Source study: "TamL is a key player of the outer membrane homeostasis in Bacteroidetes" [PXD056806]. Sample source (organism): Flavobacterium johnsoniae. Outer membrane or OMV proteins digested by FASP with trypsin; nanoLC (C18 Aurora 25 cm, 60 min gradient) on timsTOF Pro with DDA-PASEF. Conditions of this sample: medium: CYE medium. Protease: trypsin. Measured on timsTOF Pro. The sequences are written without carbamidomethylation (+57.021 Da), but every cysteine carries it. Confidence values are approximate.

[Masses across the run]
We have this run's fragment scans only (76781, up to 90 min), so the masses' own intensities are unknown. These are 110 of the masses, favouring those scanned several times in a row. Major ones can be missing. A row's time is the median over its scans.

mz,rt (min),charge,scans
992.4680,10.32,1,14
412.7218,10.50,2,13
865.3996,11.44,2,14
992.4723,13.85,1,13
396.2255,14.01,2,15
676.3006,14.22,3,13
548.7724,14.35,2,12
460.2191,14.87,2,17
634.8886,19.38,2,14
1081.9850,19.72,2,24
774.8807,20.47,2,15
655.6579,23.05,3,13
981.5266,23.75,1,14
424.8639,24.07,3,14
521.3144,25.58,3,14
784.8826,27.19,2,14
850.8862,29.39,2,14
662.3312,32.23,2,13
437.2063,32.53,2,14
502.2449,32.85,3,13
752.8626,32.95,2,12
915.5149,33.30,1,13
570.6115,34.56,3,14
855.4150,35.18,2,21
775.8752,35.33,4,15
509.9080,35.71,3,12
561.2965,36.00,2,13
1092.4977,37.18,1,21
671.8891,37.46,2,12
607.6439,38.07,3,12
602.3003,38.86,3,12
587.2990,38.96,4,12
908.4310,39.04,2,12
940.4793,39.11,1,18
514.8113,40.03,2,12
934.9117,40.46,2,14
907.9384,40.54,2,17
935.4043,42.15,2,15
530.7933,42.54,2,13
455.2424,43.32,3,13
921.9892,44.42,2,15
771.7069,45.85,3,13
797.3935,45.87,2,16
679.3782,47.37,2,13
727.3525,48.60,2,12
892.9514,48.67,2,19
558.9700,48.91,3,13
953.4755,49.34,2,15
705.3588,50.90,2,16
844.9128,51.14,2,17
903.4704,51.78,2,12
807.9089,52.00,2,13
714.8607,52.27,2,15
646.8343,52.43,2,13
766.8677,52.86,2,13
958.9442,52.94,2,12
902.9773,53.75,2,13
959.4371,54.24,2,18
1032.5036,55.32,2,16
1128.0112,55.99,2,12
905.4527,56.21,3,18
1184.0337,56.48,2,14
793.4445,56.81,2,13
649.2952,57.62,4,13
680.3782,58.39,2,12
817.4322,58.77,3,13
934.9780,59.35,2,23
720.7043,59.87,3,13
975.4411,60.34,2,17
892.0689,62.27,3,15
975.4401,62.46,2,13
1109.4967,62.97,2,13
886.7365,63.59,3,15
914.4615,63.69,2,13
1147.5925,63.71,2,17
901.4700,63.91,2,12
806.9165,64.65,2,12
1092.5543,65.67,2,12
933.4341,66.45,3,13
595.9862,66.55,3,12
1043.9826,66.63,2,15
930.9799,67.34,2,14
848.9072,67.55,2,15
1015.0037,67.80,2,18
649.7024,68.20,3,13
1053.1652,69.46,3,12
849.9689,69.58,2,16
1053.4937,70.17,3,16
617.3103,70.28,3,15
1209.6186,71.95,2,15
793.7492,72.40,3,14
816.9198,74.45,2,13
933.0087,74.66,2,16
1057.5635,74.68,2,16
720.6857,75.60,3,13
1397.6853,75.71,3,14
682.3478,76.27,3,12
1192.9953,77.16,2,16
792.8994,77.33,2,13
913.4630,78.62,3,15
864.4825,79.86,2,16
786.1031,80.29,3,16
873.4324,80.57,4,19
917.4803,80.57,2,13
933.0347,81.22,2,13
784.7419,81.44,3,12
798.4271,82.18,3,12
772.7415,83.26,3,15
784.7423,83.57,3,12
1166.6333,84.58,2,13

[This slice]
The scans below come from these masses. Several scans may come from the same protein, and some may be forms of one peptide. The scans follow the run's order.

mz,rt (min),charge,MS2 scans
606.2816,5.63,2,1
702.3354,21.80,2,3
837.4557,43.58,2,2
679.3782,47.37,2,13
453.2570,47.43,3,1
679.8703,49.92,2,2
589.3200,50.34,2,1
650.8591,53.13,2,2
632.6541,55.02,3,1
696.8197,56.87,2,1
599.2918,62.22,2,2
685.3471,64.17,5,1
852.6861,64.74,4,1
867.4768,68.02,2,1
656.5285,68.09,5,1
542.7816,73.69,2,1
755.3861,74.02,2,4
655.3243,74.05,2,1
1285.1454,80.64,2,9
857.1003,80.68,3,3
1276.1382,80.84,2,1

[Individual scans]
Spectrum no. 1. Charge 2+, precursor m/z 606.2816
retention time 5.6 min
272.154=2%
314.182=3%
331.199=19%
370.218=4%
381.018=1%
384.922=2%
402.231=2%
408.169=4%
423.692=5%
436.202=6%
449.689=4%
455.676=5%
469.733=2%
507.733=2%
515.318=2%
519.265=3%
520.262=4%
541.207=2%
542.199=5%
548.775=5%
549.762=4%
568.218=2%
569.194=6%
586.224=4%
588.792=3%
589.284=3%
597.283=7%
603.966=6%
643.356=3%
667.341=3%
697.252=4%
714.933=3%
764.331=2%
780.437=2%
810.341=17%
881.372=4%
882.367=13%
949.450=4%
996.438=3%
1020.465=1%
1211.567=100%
Putative IDs:
- N[Deamidated]GGSDHQIAPSK [fairly confident]
Protein: Putative aminopeptidase FrvX (SAMN05444388_1213, A0A1M5VX48)
Fragment assignments: 331.199 (y3), 402.231 (y4), 515.318 (y5), 520.262 (y10²⁺), 548.775 (y11²⁺), 569.194 (b6), 597.283 (parent-H2O²⁺), 697.252 (b7), 780.437 (y7), 810.341 (b8), 881.372 (b9), 1211.567 (parent)

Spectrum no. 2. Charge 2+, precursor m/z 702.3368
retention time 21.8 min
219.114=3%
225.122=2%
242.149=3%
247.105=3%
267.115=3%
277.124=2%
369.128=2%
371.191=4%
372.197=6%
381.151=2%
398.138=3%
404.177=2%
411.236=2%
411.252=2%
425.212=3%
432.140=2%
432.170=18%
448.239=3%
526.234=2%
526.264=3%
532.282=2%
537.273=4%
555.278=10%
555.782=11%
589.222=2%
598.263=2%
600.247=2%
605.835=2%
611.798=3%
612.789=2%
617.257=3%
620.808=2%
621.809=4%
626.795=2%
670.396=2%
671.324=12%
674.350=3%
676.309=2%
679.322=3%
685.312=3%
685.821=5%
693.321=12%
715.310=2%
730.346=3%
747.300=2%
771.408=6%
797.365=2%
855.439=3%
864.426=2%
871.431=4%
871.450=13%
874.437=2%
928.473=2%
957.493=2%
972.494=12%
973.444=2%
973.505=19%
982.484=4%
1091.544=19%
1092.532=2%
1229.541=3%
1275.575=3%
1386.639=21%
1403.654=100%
Putative IDs:
- YMHTTVEMVHR [confident]
Protein: Putative aminopeptidase FrvX (SAMN05444388_1213, A0A1M5VX48)
Fragment assignments: 267.115 (a2), 404.177 (a3), 411.252 (y3), 432.170 (b3), 555.278 (y9²⁺), 555.782 (y9²⁺ M+1), 611.798 (y10-H2O²⁺), 620.808 (y10²⁺), 671.324 (y5), 693.321 (parent-H2O²⁺), 715.310 (b6-H2O), 871.450 (y7), 972.494 (y8), 1091.544 (y9-H2O), 1092.532 (y9-NH3), 1229.541 (b10), 1403.654 (parent)

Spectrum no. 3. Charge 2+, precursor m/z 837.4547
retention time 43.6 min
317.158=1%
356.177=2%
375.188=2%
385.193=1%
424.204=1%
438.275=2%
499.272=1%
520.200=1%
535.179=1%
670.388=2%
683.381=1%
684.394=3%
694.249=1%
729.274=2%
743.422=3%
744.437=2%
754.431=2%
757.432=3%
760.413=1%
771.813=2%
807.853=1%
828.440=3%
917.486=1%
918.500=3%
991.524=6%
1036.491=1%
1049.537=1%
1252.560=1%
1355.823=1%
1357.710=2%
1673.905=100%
Putative IDs:
- MGKGPVIAYSPAIQNK [fairly confident]
Protein: Putative aminopeptidase FrvX (SAMN05444388_1213, A0A1M5VX48)
Fragment assignments: 317.158 (b3), 356.177 (b4-H2O), 670.388 (y6), 683.381 (b7), 743.422 (y14²⁺), 754.431 (b8), 757.432 (y7), 828.440 (parent-H2O²⁺), 917.486 (b9), 991.524 (y9), 1673.905 (parent)

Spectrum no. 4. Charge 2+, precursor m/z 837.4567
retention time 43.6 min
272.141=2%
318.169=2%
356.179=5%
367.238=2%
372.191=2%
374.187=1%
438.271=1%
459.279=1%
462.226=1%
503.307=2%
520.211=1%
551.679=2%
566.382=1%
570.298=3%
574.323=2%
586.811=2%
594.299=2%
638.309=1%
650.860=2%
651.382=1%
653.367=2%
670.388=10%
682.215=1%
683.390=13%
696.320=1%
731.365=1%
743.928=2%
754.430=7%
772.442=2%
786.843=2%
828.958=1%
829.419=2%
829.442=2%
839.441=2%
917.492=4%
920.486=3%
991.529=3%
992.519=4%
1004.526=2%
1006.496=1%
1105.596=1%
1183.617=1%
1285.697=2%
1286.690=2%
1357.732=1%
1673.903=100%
The same precursor as scan 3 and at about the same time. Shared peaks include scan 3's b7, b8, b9, y6 and y9.
Putative IDs:
- MGKGPVIAYSPAIQNK [confident]
Protein: Putative aminopeptidase FrvX (SAMN05444388_1213, A0A1M5VX48)
Fragment assignments: 356.179 (b4-H2O), 372.191 (y3-NH3), 374.187 (b4), 586.811 (b12²⁺), 650.860 (y12²⁺), 653.367 (y6-NH3), 670.388 (y6), 683.390 (b7), 754.430 (b8), 917.492 (b9), 920.486 (y8), 991.529 (y9), 1004.526 (b10), 1285.697 (b13), 1286.690 (b13 M+1), 1357.732 (y13), 1673.903 (parent)

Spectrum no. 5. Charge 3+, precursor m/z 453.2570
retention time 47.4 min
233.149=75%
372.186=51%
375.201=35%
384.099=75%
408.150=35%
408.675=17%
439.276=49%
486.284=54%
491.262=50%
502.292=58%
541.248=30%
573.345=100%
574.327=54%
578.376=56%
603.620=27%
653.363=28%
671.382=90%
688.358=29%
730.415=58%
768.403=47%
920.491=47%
Putative IDs:
- GPVIAYSPAIQNK [fairly confident]
Protein: Putative aminopeptidase FrvX (SAMN05444388_1213, A0A1M5VX48)
Fragment assignments: 372.186 (y3-NH3), 502.292 (y4), 573.345 (y5), 653.363 (y6-NH3), 688.358 (b7), 920.491 (y8)

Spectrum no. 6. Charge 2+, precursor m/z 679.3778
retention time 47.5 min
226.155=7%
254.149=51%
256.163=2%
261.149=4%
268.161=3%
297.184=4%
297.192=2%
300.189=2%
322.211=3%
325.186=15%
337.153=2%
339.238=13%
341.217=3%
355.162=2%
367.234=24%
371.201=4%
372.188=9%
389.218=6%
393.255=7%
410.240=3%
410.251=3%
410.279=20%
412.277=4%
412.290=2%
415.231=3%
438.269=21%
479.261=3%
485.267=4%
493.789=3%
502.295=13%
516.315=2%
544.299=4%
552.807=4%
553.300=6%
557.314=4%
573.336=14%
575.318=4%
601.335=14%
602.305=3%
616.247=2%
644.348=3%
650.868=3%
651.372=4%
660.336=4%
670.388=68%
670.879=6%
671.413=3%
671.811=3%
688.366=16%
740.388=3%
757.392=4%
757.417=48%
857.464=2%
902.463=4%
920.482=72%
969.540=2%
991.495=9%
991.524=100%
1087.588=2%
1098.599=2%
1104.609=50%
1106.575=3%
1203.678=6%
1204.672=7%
Same neutral mass as scan 5, in a different charge state and at about the same time. The peaks in common include scan 5's b7, y4, y5 and y8.
Putative IDs:
- GPVIAYSPAIQNK [confident]
Protein: Putative aminopeptidase FrvX (SAMN05444388_1213, A0A1M5VX48)
Fragment assignments: 226.155 (a3), 254.149 (b3), 339.238 (a4), 367.234 (b4), 371.201 (y3-H2O), 372.188 (y3-NH3), 389.218 (y3), 410.240 (PAIQ internal), 410.279 (a5), 438.269 (b5), 485.267 (y4-NH3), 502.295 (y4), 544.299 (y10-NH3²⁺), 552.807 (y10²⁺), 573.336 (y5), 601.335 (b6), 650.868 (y12²⁺), 651.372 (y12²⁺ M+1), 670.388 (y6), 688.366 (b7), 740.388 (y7-NH3), 757.417 (y7), 902.463 (y8-H2O), 920.482 (y8), 969.540 (b10), 991.524 (y9), 1087.588 (y10-NH3), 1104.609 (y10), 1203.678 (y11), 1204.672 (y11 M+1)

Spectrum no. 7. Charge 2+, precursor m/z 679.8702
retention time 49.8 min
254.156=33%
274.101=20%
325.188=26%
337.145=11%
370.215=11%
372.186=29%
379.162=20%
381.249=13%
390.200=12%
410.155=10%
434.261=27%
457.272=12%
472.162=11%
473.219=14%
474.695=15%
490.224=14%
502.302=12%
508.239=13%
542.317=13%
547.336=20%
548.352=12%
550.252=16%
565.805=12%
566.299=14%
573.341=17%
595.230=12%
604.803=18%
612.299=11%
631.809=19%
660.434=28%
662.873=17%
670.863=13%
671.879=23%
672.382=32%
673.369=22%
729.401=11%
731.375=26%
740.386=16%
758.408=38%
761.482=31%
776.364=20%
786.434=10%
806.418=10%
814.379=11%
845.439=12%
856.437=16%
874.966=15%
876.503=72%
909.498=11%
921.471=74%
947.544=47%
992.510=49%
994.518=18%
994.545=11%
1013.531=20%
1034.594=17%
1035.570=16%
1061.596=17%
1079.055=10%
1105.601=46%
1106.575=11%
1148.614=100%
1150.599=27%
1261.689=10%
Relative to scan 6, the neutral mass is about 0.98 Da heavier. Shifted by that mass: scan 6's y3 to 390.200, y7 to 758.408, y8 to 921.471, y9 to 992.510, y10 to 1105.601.
Putative IDs:
- GPVIAYSPAIQN[Deamidated]K [tentative]
- GPVIAYSPAIQ[Deamidated]NK [doubtful]
Protein: Putative aminopeptidase FrvX (SAMN05444388_1213, A0A1M5VX48)
Fragment assignments, assuming the first: 390.200 (y3), 670.863 (parent-H2O²⁺), 758.408 (y7), 921.471 (y8), 992.510 (y9), 1105.601 (y10)

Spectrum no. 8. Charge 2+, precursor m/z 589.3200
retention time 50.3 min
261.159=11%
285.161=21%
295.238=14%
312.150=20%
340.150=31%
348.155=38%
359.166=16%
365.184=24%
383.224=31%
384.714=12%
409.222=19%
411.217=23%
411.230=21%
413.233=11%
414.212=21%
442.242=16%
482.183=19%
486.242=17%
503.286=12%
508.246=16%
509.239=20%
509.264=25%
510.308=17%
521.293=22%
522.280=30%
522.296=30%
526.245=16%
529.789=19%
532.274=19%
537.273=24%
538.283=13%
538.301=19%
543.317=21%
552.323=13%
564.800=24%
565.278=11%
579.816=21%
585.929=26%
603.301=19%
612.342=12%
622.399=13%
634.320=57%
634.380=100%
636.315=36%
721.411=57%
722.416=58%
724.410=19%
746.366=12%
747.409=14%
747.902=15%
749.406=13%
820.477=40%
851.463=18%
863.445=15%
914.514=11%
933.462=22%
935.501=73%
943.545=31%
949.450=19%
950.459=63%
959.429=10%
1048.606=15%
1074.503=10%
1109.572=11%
Putative IDs:
- ELDVSISTVSK [confident]
Protein: Transcriptional regulator, LacI family (SAMN05444388_101541, A0A1M6QQ19)
Fragment assignments: 340.150 (b3-H2O), 503.286 (y5-H2O), 521.293 (y5), 526.245 (b5-H2O), 634.380 (y6), 721.411 (y7), 820.477 (y8), 935.501 (y9), 1048.606 (y10)

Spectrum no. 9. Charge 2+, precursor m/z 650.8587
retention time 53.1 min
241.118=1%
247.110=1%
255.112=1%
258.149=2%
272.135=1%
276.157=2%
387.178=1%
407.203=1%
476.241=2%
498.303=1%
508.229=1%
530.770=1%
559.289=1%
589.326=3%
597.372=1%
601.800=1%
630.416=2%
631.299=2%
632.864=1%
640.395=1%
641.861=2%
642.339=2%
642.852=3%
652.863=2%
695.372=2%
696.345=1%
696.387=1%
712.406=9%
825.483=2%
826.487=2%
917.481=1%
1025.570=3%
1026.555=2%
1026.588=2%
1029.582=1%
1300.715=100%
Putative IDs:
- RDLIVDIAEEK [confident]
Protein: Putative aminopeptidase FrvX (SAMN05444388_1213, A0A1M5VX48)
Fragment assignments: 255.112 (b2-NH3), 258.149 (y2-H2O), 272.135 (b2), 276.157 (y2), 476.241 (y4), 498.303 (b4), 589.326 (y5), 597.372 (b5), 641.861 (parent-H2O²⁺), 642.339 (parent-NH3²⁺), 695.372 (b6-NH3), 712.406 (b6), 825.483 (b7), 826.487 (b7 M+1), 1025.570 (b9), 1029.582 (y9), 1300.715 (parent)

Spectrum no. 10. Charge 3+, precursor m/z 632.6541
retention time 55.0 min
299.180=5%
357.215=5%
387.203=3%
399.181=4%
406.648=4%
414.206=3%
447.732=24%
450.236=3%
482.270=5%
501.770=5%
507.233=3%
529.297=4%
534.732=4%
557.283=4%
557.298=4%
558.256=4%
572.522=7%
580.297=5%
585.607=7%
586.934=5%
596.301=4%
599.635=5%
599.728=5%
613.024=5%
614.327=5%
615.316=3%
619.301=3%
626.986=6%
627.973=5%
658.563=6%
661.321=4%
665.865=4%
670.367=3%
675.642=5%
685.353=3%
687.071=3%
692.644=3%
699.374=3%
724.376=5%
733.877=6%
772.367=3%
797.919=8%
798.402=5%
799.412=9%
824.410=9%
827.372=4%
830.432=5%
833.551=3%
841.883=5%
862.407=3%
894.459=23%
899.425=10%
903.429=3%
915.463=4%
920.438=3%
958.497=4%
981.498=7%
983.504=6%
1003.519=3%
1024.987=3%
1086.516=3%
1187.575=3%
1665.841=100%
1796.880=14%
Putative IDs:
- VMAEDKLQSPSIDFTSK [fairly confident]
Protein: Uncharacterized protein (Fjoh_1132, A5FKV9)
Fragment assignments: 357.215 (DKL internal), 447.732 (y8²⁺), 599.635 (y16³⁺), 661.321 (PSIDFT internal), 724.376 (y13-H2O²⁺), 824.410 (y15-H2O²⁺), 894.459 (y8), 915.463 (b8), 981.498 (y9), 1665.841 (y15), 1796.880 (y16)

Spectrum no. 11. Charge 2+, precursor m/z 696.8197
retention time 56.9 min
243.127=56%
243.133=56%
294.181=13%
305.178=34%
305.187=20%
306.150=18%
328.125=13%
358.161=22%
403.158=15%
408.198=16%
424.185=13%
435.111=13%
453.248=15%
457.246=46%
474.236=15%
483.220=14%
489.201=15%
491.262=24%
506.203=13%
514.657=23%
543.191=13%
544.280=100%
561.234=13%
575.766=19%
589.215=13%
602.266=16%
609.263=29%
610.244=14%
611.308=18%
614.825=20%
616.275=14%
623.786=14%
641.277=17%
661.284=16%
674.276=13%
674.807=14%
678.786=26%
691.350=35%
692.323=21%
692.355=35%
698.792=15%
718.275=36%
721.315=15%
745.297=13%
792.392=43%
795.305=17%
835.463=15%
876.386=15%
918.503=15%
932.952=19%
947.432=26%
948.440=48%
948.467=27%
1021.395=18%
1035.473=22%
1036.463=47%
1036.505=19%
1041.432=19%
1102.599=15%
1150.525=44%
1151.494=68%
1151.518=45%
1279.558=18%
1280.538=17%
Putative IDs:
- IEN[Deamidated]NETFSYFK [leaning]
- IENN[Deamidated]ETFSYFK [doubtful]
Protein: Putative aminopeptidase FrvX (SAMN05444388_1213, A0A1M5VX48)
Fragment assignments, assuming the first: 243.133 (b2), 294.181 (y2), 358.161 (b3), 457.246 (y3), 544.280 (y4), 575.766 (y9²⁺), 691.350 (y5), 792.392 (y6), 1035.473 (y8), 1150.525 (y9), 1151.518 (y9 M+1), 1279.558 (y10)

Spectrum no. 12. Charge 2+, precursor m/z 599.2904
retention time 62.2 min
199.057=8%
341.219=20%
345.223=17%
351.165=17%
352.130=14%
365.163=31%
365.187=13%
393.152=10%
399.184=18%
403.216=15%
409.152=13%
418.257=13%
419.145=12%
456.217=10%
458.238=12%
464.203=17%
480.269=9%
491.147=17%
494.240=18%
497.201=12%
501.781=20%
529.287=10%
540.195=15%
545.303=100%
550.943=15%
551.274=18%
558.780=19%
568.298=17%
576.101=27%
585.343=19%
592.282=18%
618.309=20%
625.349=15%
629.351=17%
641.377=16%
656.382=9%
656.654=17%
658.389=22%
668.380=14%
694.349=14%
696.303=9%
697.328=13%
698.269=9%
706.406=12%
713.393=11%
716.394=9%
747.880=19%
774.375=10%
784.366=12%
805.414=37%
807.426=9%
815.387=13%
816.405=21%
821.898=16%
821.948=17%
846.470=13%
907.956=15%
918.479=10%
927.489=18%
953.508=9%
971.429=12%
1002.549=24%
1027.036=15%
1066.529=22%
Putative IDs:
- MGGFM[Oxidation]IAEVAR [confident]
Protein: Putative aminopeptidase FrvX (SAMN05444388_1213, A0A1M5VX48)
Fragment assignments: 345.223 (y3), 352.130 (GFM[Oxidation] internal), 365.163 (a4), 393.152 (b4), 403.216 (y7²⁺), 409.152 (GGFM[Oxidation] internal), 540.195 (b5), 545.303 (y5), 658.389 (y6), 805.414 (y7), 1066.529 (y10)

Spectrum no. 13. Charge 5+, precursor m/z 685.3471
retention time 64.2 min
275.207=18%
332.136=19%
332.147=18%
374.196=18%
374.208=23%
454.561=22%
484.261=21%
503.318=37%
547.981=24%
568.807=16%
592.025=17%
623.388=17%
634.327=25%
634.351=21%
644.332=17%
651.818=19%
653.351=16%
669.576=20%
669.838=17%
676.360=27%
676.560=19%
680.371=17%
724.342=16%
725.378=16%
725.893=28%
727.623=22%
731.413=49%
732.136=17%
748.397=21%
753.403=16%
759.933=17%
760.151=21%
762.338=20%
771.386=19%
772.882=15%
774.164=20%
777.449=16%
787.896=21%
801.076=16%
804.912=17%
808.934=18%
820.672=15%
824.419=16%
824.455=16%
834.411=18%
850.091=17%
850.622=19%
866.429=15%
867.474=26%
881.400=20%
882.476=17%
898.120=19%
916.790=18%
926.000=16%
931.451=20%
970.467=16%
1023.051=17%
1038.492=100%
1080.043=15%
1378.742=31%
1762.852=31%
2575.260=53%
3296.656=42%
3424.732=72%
Putative IDs:
- GAEM[Oxidation]IAHTIKPNVAIVTDVCHDTTTPMIDKK [tentative]
Protein: Putative aminopeptidase FrvX (SAMN05444388_1213, A0A1M5VX48), if the peptide is right
Fragment assignments: 275.207 (y2), 503.318 (y4), 634.351 (y5), 725.378 (b14²⁺), 731.413 (y6), 881.400 (y15²⁺), 898.120 (b25³⁺), 1378.742 (b13)

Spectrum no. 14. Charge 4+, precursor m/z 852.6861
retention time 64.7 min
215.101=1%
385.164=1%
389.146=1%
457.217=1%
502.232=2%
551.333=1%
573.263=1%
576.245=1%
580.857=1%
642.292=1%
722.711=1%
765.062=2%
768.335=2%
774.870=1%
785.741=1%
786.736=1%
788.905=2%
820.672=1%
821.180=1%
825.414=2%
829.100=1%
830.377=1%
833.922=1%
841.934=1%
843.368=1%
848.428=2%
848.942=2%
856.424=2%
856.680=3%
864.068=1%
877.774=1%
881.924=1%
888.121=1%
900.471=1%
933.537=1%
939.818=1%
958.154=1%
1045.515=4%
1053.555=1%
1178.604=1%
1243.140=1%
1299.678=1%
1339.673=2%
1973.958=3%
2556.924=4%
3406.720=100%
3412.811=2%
Putative IDs:
- GAEMIAHTIKPNVAIVTDVCHDTTTPMIDKK isolated at M+1 [tentative]
Protein: Putative aminopeptidase FrvX (SAMN05444388_1213, A0A1M5VX48), if the peptide is right
Fragment assignments: 389.146 (b4), 502.232 (b5), 573.263 (b6), 785.741 (y21³⁺), 825.414 (b23³⁺), 1973.958 (y17), 3406.720 (parent)

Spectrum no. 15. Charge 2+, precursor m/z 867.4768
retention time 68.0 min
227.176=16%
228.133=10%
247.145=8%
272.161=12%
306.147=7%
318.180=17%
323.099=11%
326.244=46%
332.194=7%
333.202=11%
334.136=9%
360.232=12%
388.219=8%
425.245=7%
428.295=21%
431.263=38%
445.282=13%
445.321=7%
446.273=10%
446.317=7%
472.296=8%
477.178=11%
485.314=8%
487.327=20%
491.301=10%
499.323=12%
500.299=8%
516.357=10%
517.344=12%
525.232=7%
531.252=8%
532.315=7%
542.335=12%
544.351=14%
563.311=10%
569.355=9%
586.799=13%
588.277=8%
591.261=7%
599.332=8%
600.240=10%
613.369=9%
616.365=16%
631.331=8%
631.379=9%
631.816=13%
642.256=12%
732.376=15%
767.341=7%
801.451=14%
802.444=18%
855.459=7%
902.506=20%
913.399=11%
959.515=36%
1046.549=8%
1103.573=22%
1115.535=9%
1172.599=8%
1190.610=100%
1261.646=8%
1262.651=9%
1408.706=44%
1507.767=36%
Putative IDs:
- IIVFASGSGTNAENIIK [confident]
Protein: Phosphoribosylglycinamide formyltransferase (purN, A0A1M5HCP1)
Fragment assignments: 227.176 (b2), 228.133 (NI internal), 247.145 (VF internal), 306.147 (FAS internal), 318.180 (VFA internal), 326.244 (b3), 360.232 (IVF internal), 431.263 (IVFA internal), 487.327 (y4), 516.357 (a5), 544.351 (b5), 586.799 (y12-H2O²⁺), 599.332 (y5-NH3), 613.369 (b6-H2O), 616.365 (y5), 631.331 (y13²⁺), 631.379 (b6), 801.451 (y7), 902.506 (y8), 959.515 (y9), 1046.549 (y10), 1103.573 (y11), 1172.599 (y12-H2O), 1190.610 (y12), 1261.646 (y13), 1262.651 (y13 M+1), 1408.706 (y14), 1507.767 (y15)

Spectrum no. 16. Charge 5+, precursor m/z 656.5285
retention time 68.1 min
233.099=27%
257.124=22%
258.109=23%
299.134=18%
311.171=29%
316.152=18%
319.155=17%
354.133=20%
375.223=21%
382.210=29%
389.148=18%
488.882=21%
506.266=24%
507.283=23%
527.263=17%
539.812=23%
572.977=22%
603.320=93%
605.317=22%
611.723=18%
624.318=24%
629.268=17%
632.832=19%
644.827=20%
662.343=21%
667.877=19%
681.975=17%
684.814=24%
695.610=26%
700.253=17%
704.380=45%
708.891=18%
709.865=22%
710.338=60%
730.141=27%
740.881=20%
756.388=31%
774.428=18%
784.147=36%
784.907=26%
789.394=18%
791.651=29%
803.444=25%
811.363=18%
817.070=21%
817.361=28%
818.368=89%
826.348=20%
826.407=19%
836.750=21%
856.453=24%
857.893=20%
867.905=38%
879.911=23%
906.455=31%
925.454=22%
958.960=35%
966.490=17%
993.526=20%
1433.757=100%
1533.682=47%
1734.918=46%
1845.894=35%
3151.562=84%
Putative IDs:
- GAEMIAHTIKPNVAIVTDVCHDTTTPMIDK [fairly confident]
Protein: Putative aminopeptidase FrvX (SAMN05444388_1213, A0A1M5VX48)
Fragment assignments: 258.109 (b3), 311.171 (PNV internal), 316.152 (VTD internal), 375.223 (y3), 382.210 (PNVA internal), 389.148 (b4), 506.266 (y4), 603.320 (y5), 710.338 (b7), 811.363 (b8), 817.361 (y14²⁺), 857.893 (y15-H2O²⁺), 906.455 (y8), 958.960 (y17²⁺), 1433.757 (b14), 1845.894 (y16)

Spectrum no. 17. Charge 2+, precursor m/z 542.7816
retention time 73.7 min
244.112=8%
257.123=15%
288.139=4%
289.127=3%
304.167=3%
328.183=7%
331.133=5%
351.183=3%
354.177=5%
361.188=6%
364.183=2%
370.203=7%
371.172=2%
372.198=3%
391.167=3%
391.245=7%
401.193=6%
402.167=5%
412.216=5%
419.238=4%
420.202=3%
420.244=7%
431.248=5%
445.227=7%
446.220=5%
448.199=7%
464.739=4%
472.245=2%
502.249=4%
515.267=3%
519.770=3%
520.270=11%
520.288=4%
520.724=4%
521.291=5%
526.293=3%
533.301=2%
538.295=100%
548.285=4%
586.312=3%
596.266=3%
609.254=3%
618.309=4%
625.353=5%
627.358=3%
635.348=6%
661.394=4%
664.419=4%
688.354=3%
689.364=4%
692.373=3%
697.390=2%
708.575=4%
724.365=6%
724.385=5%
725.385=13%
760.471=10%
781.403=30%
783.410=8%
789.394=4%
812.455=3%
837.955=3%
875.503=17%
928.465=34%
Putative IDs:
- GVFGWPAIHT [confident]
Protein: Putative aminopeptidase FrvX (SAMN05444388_1213, A0A1M5VX48)
Fragment assignments: 257.123 (y2), 304.167 (b3), 361.188 (b4), 370.203 (y3), 419.238 (PAIH internal), 464.739 (y8²⁺), 520.288 (y5-H2O), 538.295 (y5), 724.385 (y6), 781.403 (y7), 928.465 (y8)

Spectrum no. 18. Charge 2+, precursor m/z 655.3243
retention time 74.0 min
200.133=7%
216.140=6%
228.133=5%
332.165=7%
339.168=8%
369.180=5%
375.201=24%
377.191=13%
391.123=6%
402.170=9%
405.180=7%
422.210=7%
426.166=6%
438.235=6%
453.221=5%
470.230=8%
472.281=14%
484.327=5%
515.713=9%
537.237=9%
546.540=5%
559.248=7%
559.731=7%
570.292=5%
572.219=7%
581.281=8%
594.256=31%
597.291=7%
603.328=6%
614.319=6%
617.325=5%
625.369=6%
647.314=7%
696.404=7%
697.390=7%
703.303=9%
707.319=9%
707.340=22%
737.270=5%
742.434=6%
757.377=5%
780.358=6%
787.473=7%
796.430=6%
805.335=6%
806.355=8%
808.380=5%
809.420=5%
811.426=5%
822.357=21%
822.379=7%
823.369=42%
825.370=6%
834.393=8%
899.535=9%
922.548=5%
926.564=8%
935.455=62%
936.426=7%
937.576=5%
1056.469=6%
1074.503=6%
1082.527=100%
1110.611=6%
Putative IDs:
- NIFIDLGCETK [confident]
Protein: Putative aminopeptidase FrvX (SAMN05444388_1213, A0A1M5VX48)
Fragment assignments: 228.133 (b2), 375.201 (b3), 537.237 (y4), 594.256 (y5), 707.340 (y6), 805.335 (y7-NH3), 822.357 (y7), 935.455 (y8), 1082.527 (y9)

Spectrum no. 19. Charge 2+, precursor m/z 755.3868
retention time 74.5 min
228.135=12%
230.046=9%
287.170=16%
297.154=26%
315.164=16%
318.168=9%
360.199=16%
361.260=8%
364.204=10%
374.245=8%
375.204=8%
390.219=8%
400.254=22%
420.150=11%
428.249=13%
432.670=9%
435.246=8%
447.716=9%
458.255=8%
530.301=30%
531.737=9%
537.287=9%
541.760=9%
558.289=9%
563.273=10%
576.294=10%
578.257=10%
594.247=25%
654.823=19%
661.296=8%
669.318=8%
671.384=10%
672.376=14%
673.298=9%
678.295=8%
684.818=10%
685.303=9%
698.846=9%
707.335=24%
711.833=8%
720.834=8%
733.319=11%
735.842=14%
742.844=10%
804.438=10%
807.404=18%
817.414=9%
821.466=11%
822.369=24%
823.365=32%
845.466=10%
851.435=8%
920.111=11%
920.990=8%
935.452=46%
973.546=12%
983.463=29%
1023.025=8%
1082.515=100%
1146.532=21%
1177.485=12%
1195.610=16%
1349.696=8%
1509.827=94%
Compared with scan 18, the neutral mass is about 200.12 Da heavier. Recurring here: that scan's y5, y6, y7, y8 and y9. Moved by the same mass: scan 18's b2 to 428.249 (b4 here).
Putative IDs:
- LSNIFIDLGCETK [confident]
Protein: Putative aminopeptidase FrvX (SAMN05444388_1213, A0A1M5VX48)
Fragment assignments: 287.170 (a3), 297.154 (b3-H2O), 315.164 (b3), 374.245 (IFI internal), 375.204 (NIF internal), 400.254 (a4), 428.249 (b4), 541.760 (y9²⁺), 558.289 (b5-NH3), 594.247 (y5), 671.384 (b6-NH3), 698.846 (y12²⁺), 707.335 (y6), 822.369 (y7), 935.452 (y8), 973.546 (b9), 1082.515 (y9), 1195.610 (y10)

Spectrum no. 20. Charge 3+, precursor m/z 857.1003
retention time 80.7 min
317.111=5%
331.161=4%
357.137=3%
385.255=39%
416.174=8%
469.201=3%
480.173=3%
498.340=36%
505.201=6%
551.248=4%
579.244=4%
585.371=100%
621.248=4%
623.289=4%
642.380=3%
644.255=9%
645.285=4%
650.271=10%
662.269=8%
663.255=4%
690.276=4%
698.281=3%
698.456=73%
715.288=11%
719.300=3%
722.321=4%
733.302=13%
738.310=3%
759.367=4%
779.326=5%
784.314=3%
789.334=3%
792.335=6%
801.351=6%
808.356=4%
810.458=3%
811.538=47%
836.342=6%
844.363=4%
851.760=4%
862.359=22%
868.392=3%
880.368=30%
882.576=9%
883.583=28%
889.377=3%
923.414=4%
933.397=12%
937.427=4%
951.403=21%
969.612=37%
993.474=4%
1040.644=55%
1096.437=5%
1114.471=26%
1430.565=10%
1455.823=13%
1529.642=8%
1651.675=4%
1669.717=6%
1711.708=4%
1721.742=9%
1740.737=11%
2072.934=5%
Putative IDs:
- ATGTDTDAFAYSN[Deamidated]GGVASALISLPLR [fairly confident]
Protein: Putative aminopeptidase FrvX (SAMN05444388_1213, A0A1M5VX48)
Fragment assignments: 317.111 (SN[Deamidated]GG internal), 331.161 (b4), 385.255 (y3), 498.340 (y4), 585.371 (y5), 644.255 (b7-H2O), 662.269 (b7), 698.456 (y6), 715.288 (b8-H2O), 733.302 (b8), 811.538 (y7), 862.359 (b9-H2O), 880.368 (b9), 882.576 (y8), 923.414 (a10), 933.397 (b10-H2O), 951.403 (b10), 969.612 (y9), 1040.644 (y10), 1114.471 (b11), 1430.565 (b15), 1455.823 (y15), 1529.642 (b16), 1669.717 (b18-H2O), 1740.737 (b19-H2O)

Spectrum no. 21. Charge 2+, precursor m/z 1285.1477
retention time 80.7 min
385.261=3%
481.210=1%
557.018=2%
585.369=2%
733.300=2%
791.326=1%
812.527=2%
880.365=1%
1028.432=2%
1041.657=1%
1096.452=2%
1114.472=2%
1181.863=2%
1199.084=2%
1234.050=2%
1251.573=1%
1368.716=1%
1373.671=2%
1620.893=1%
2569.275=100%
Putative IDs:
- ATGTDTDAFAYSN[Deamidated]GGVASALISLPLR [tentative]
Protein: Putative aminopeptidase FrvX (SAMN05444388_1213, A0A1M5VX48), if the peptide is right
Fragment assignments: 385.261 (y3), 585.369 (y5), 733.300 (b8), 880.365 (b9), 1096.452 (b11-H2O), 1114.472 (b11), 1199.084 (y24²⁺), 2569.275 (parent)

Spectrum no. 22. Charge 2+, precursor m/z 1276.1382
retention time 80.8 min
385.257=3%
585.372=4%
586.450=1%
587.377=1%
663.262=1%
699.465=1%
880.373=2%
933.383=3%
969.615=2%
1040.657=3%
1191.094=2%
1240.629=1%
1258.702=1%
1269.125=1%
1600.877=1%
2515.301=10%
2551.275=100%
Putative IDs:
- ATGTDTDAFAYSN[Ammonia-loss]GGVASALISLPLR [doubtful]
Protein: Putative aminopeptidase FrvX (SAMN05444388_1213, A0A1M5VX48), if the peptide is right
Fragment assignments: 385.257 (y3), 585.372 (y5), 880.373 (b9), 969.615 (y9), 1040.657 (y10), 1240.629 (y25²⁺), 1600.877 (y16), 2551.275 (parent)

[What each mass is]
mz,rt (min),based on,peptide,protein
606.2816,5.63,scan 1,N[Deamidated]GGSDHQIAPSK,Putative aminopeptidase FrvX (A0A1M5VX48)
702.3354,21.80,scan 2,YMHTTVEMVHR,Putative aminopeptidase FrvX (A0A1M5VX48)
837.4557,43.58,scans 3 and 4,MGKGPVIAYSPAIQNK,Putative aminopeptidase FrvX (A0A1M5VX48)
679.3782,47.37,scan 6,GPVIAYSPAIQNK,Putative aminopeptidase FrvX (A0A1M5VX48)
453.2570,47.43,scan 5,GPVIAYSPAIQNK,Putative aminopeptidase FrvX (A0A1M5VX48)
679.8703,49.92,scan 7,GPVIAYSPAIQN[Deamidated]K (site uncertain),Putative aminopeptidase FrvX (A0A1M5VX48)
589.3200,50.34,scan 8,ELDVSISTVSK,"Transcriptional regulator, LacI family (A0A1M6QQ19)"
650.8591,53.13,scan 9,RDLIVDIAEEK,Putative aminopeptidase FrvX (A0A1M5VX48)
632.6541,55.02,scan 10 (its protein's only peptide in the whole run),VMAEDKLQSPSIDFTSK,Uncharacterized protein (A5FKV9) (rests on one peptide)
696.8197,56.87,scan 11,IEN[Deamidated]NETFSYFK (site uncertain),Putative aminopeptidase FrvX (A0A1M5VX48)
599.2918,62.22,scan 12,MGGFM[Oxidation]IAEVAR,Putative aminopeptidase FrvX (A0A1M5VX48)
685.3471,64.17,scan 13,GAEM[Oxidation]IAHTIKPNVAIVTDVCHDTTTPMIDKK (uncertain),"Putative aminopeptidase FrvX (A0A1M5VX48), if the peptide is right"
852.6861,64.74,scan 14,GAEMIAHTIKPNVAIVTDVCHDTTTPMIDKK isolated at M+1 (only a guess),"Putative aminopeptidase FrvX (A0A1M5VX48), if the peptide is right"
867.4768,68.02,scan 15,IIVFASGSGTNAENIIK,purN
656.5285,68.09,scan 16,GAEMIAHTIKPNVAIVTDVCHDTTTPMIDK,Putative aminopeptidase FrvX (A0A1M5VX48)
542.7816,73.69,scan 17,GVFGWPAIHT,Putative aminopeptidase FrvX (A0A1M5VX48)
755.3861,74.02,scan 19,LSNIFIDLGCETK,Putative aminopeptidase FrvX (A0A1M5VX48)
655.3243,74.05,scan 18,NIFIDLGCETK,Putative aminopeptidase FrvX (A0A1M5VX48)
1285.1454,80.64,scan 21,ATGTDTDAFAYSN[Deamidated]GGVASALISLPLR (only a guess),"Putative aminopeptidase FrvX (A0A1M5VX48), if the peptide is right"
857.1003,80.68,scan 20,ATGTDTDAFAYSN[Deamidated]GGVASALISLPLR,Putative aminopeptidase FrvX (A0A1M5VX48)
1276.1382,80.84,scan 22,ATGTDTDAFAYSN[Ammonia-loss]GGVASALISLPLR (only a guess),"Putative aminopeptidase FrvX (A0A1M5VX48), if the peptide is right"

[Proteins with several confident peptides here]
- Scans 1, 2, 3, 4, 5, 6, 7, 9, 11, 12, 16, 17, 18, 19 and 20: 12 peptides of Putative aminopeptidase FrvX (SAMN05444388_1213, A0A1M5VX48). These scans cover residues 93-104, 117-126, 137-149, 186-196, 223-252, 260-275, 277-287, 299-335 and 352-362 of its 362 residues. Scans 13, 14, 21 and 22 may belong here too.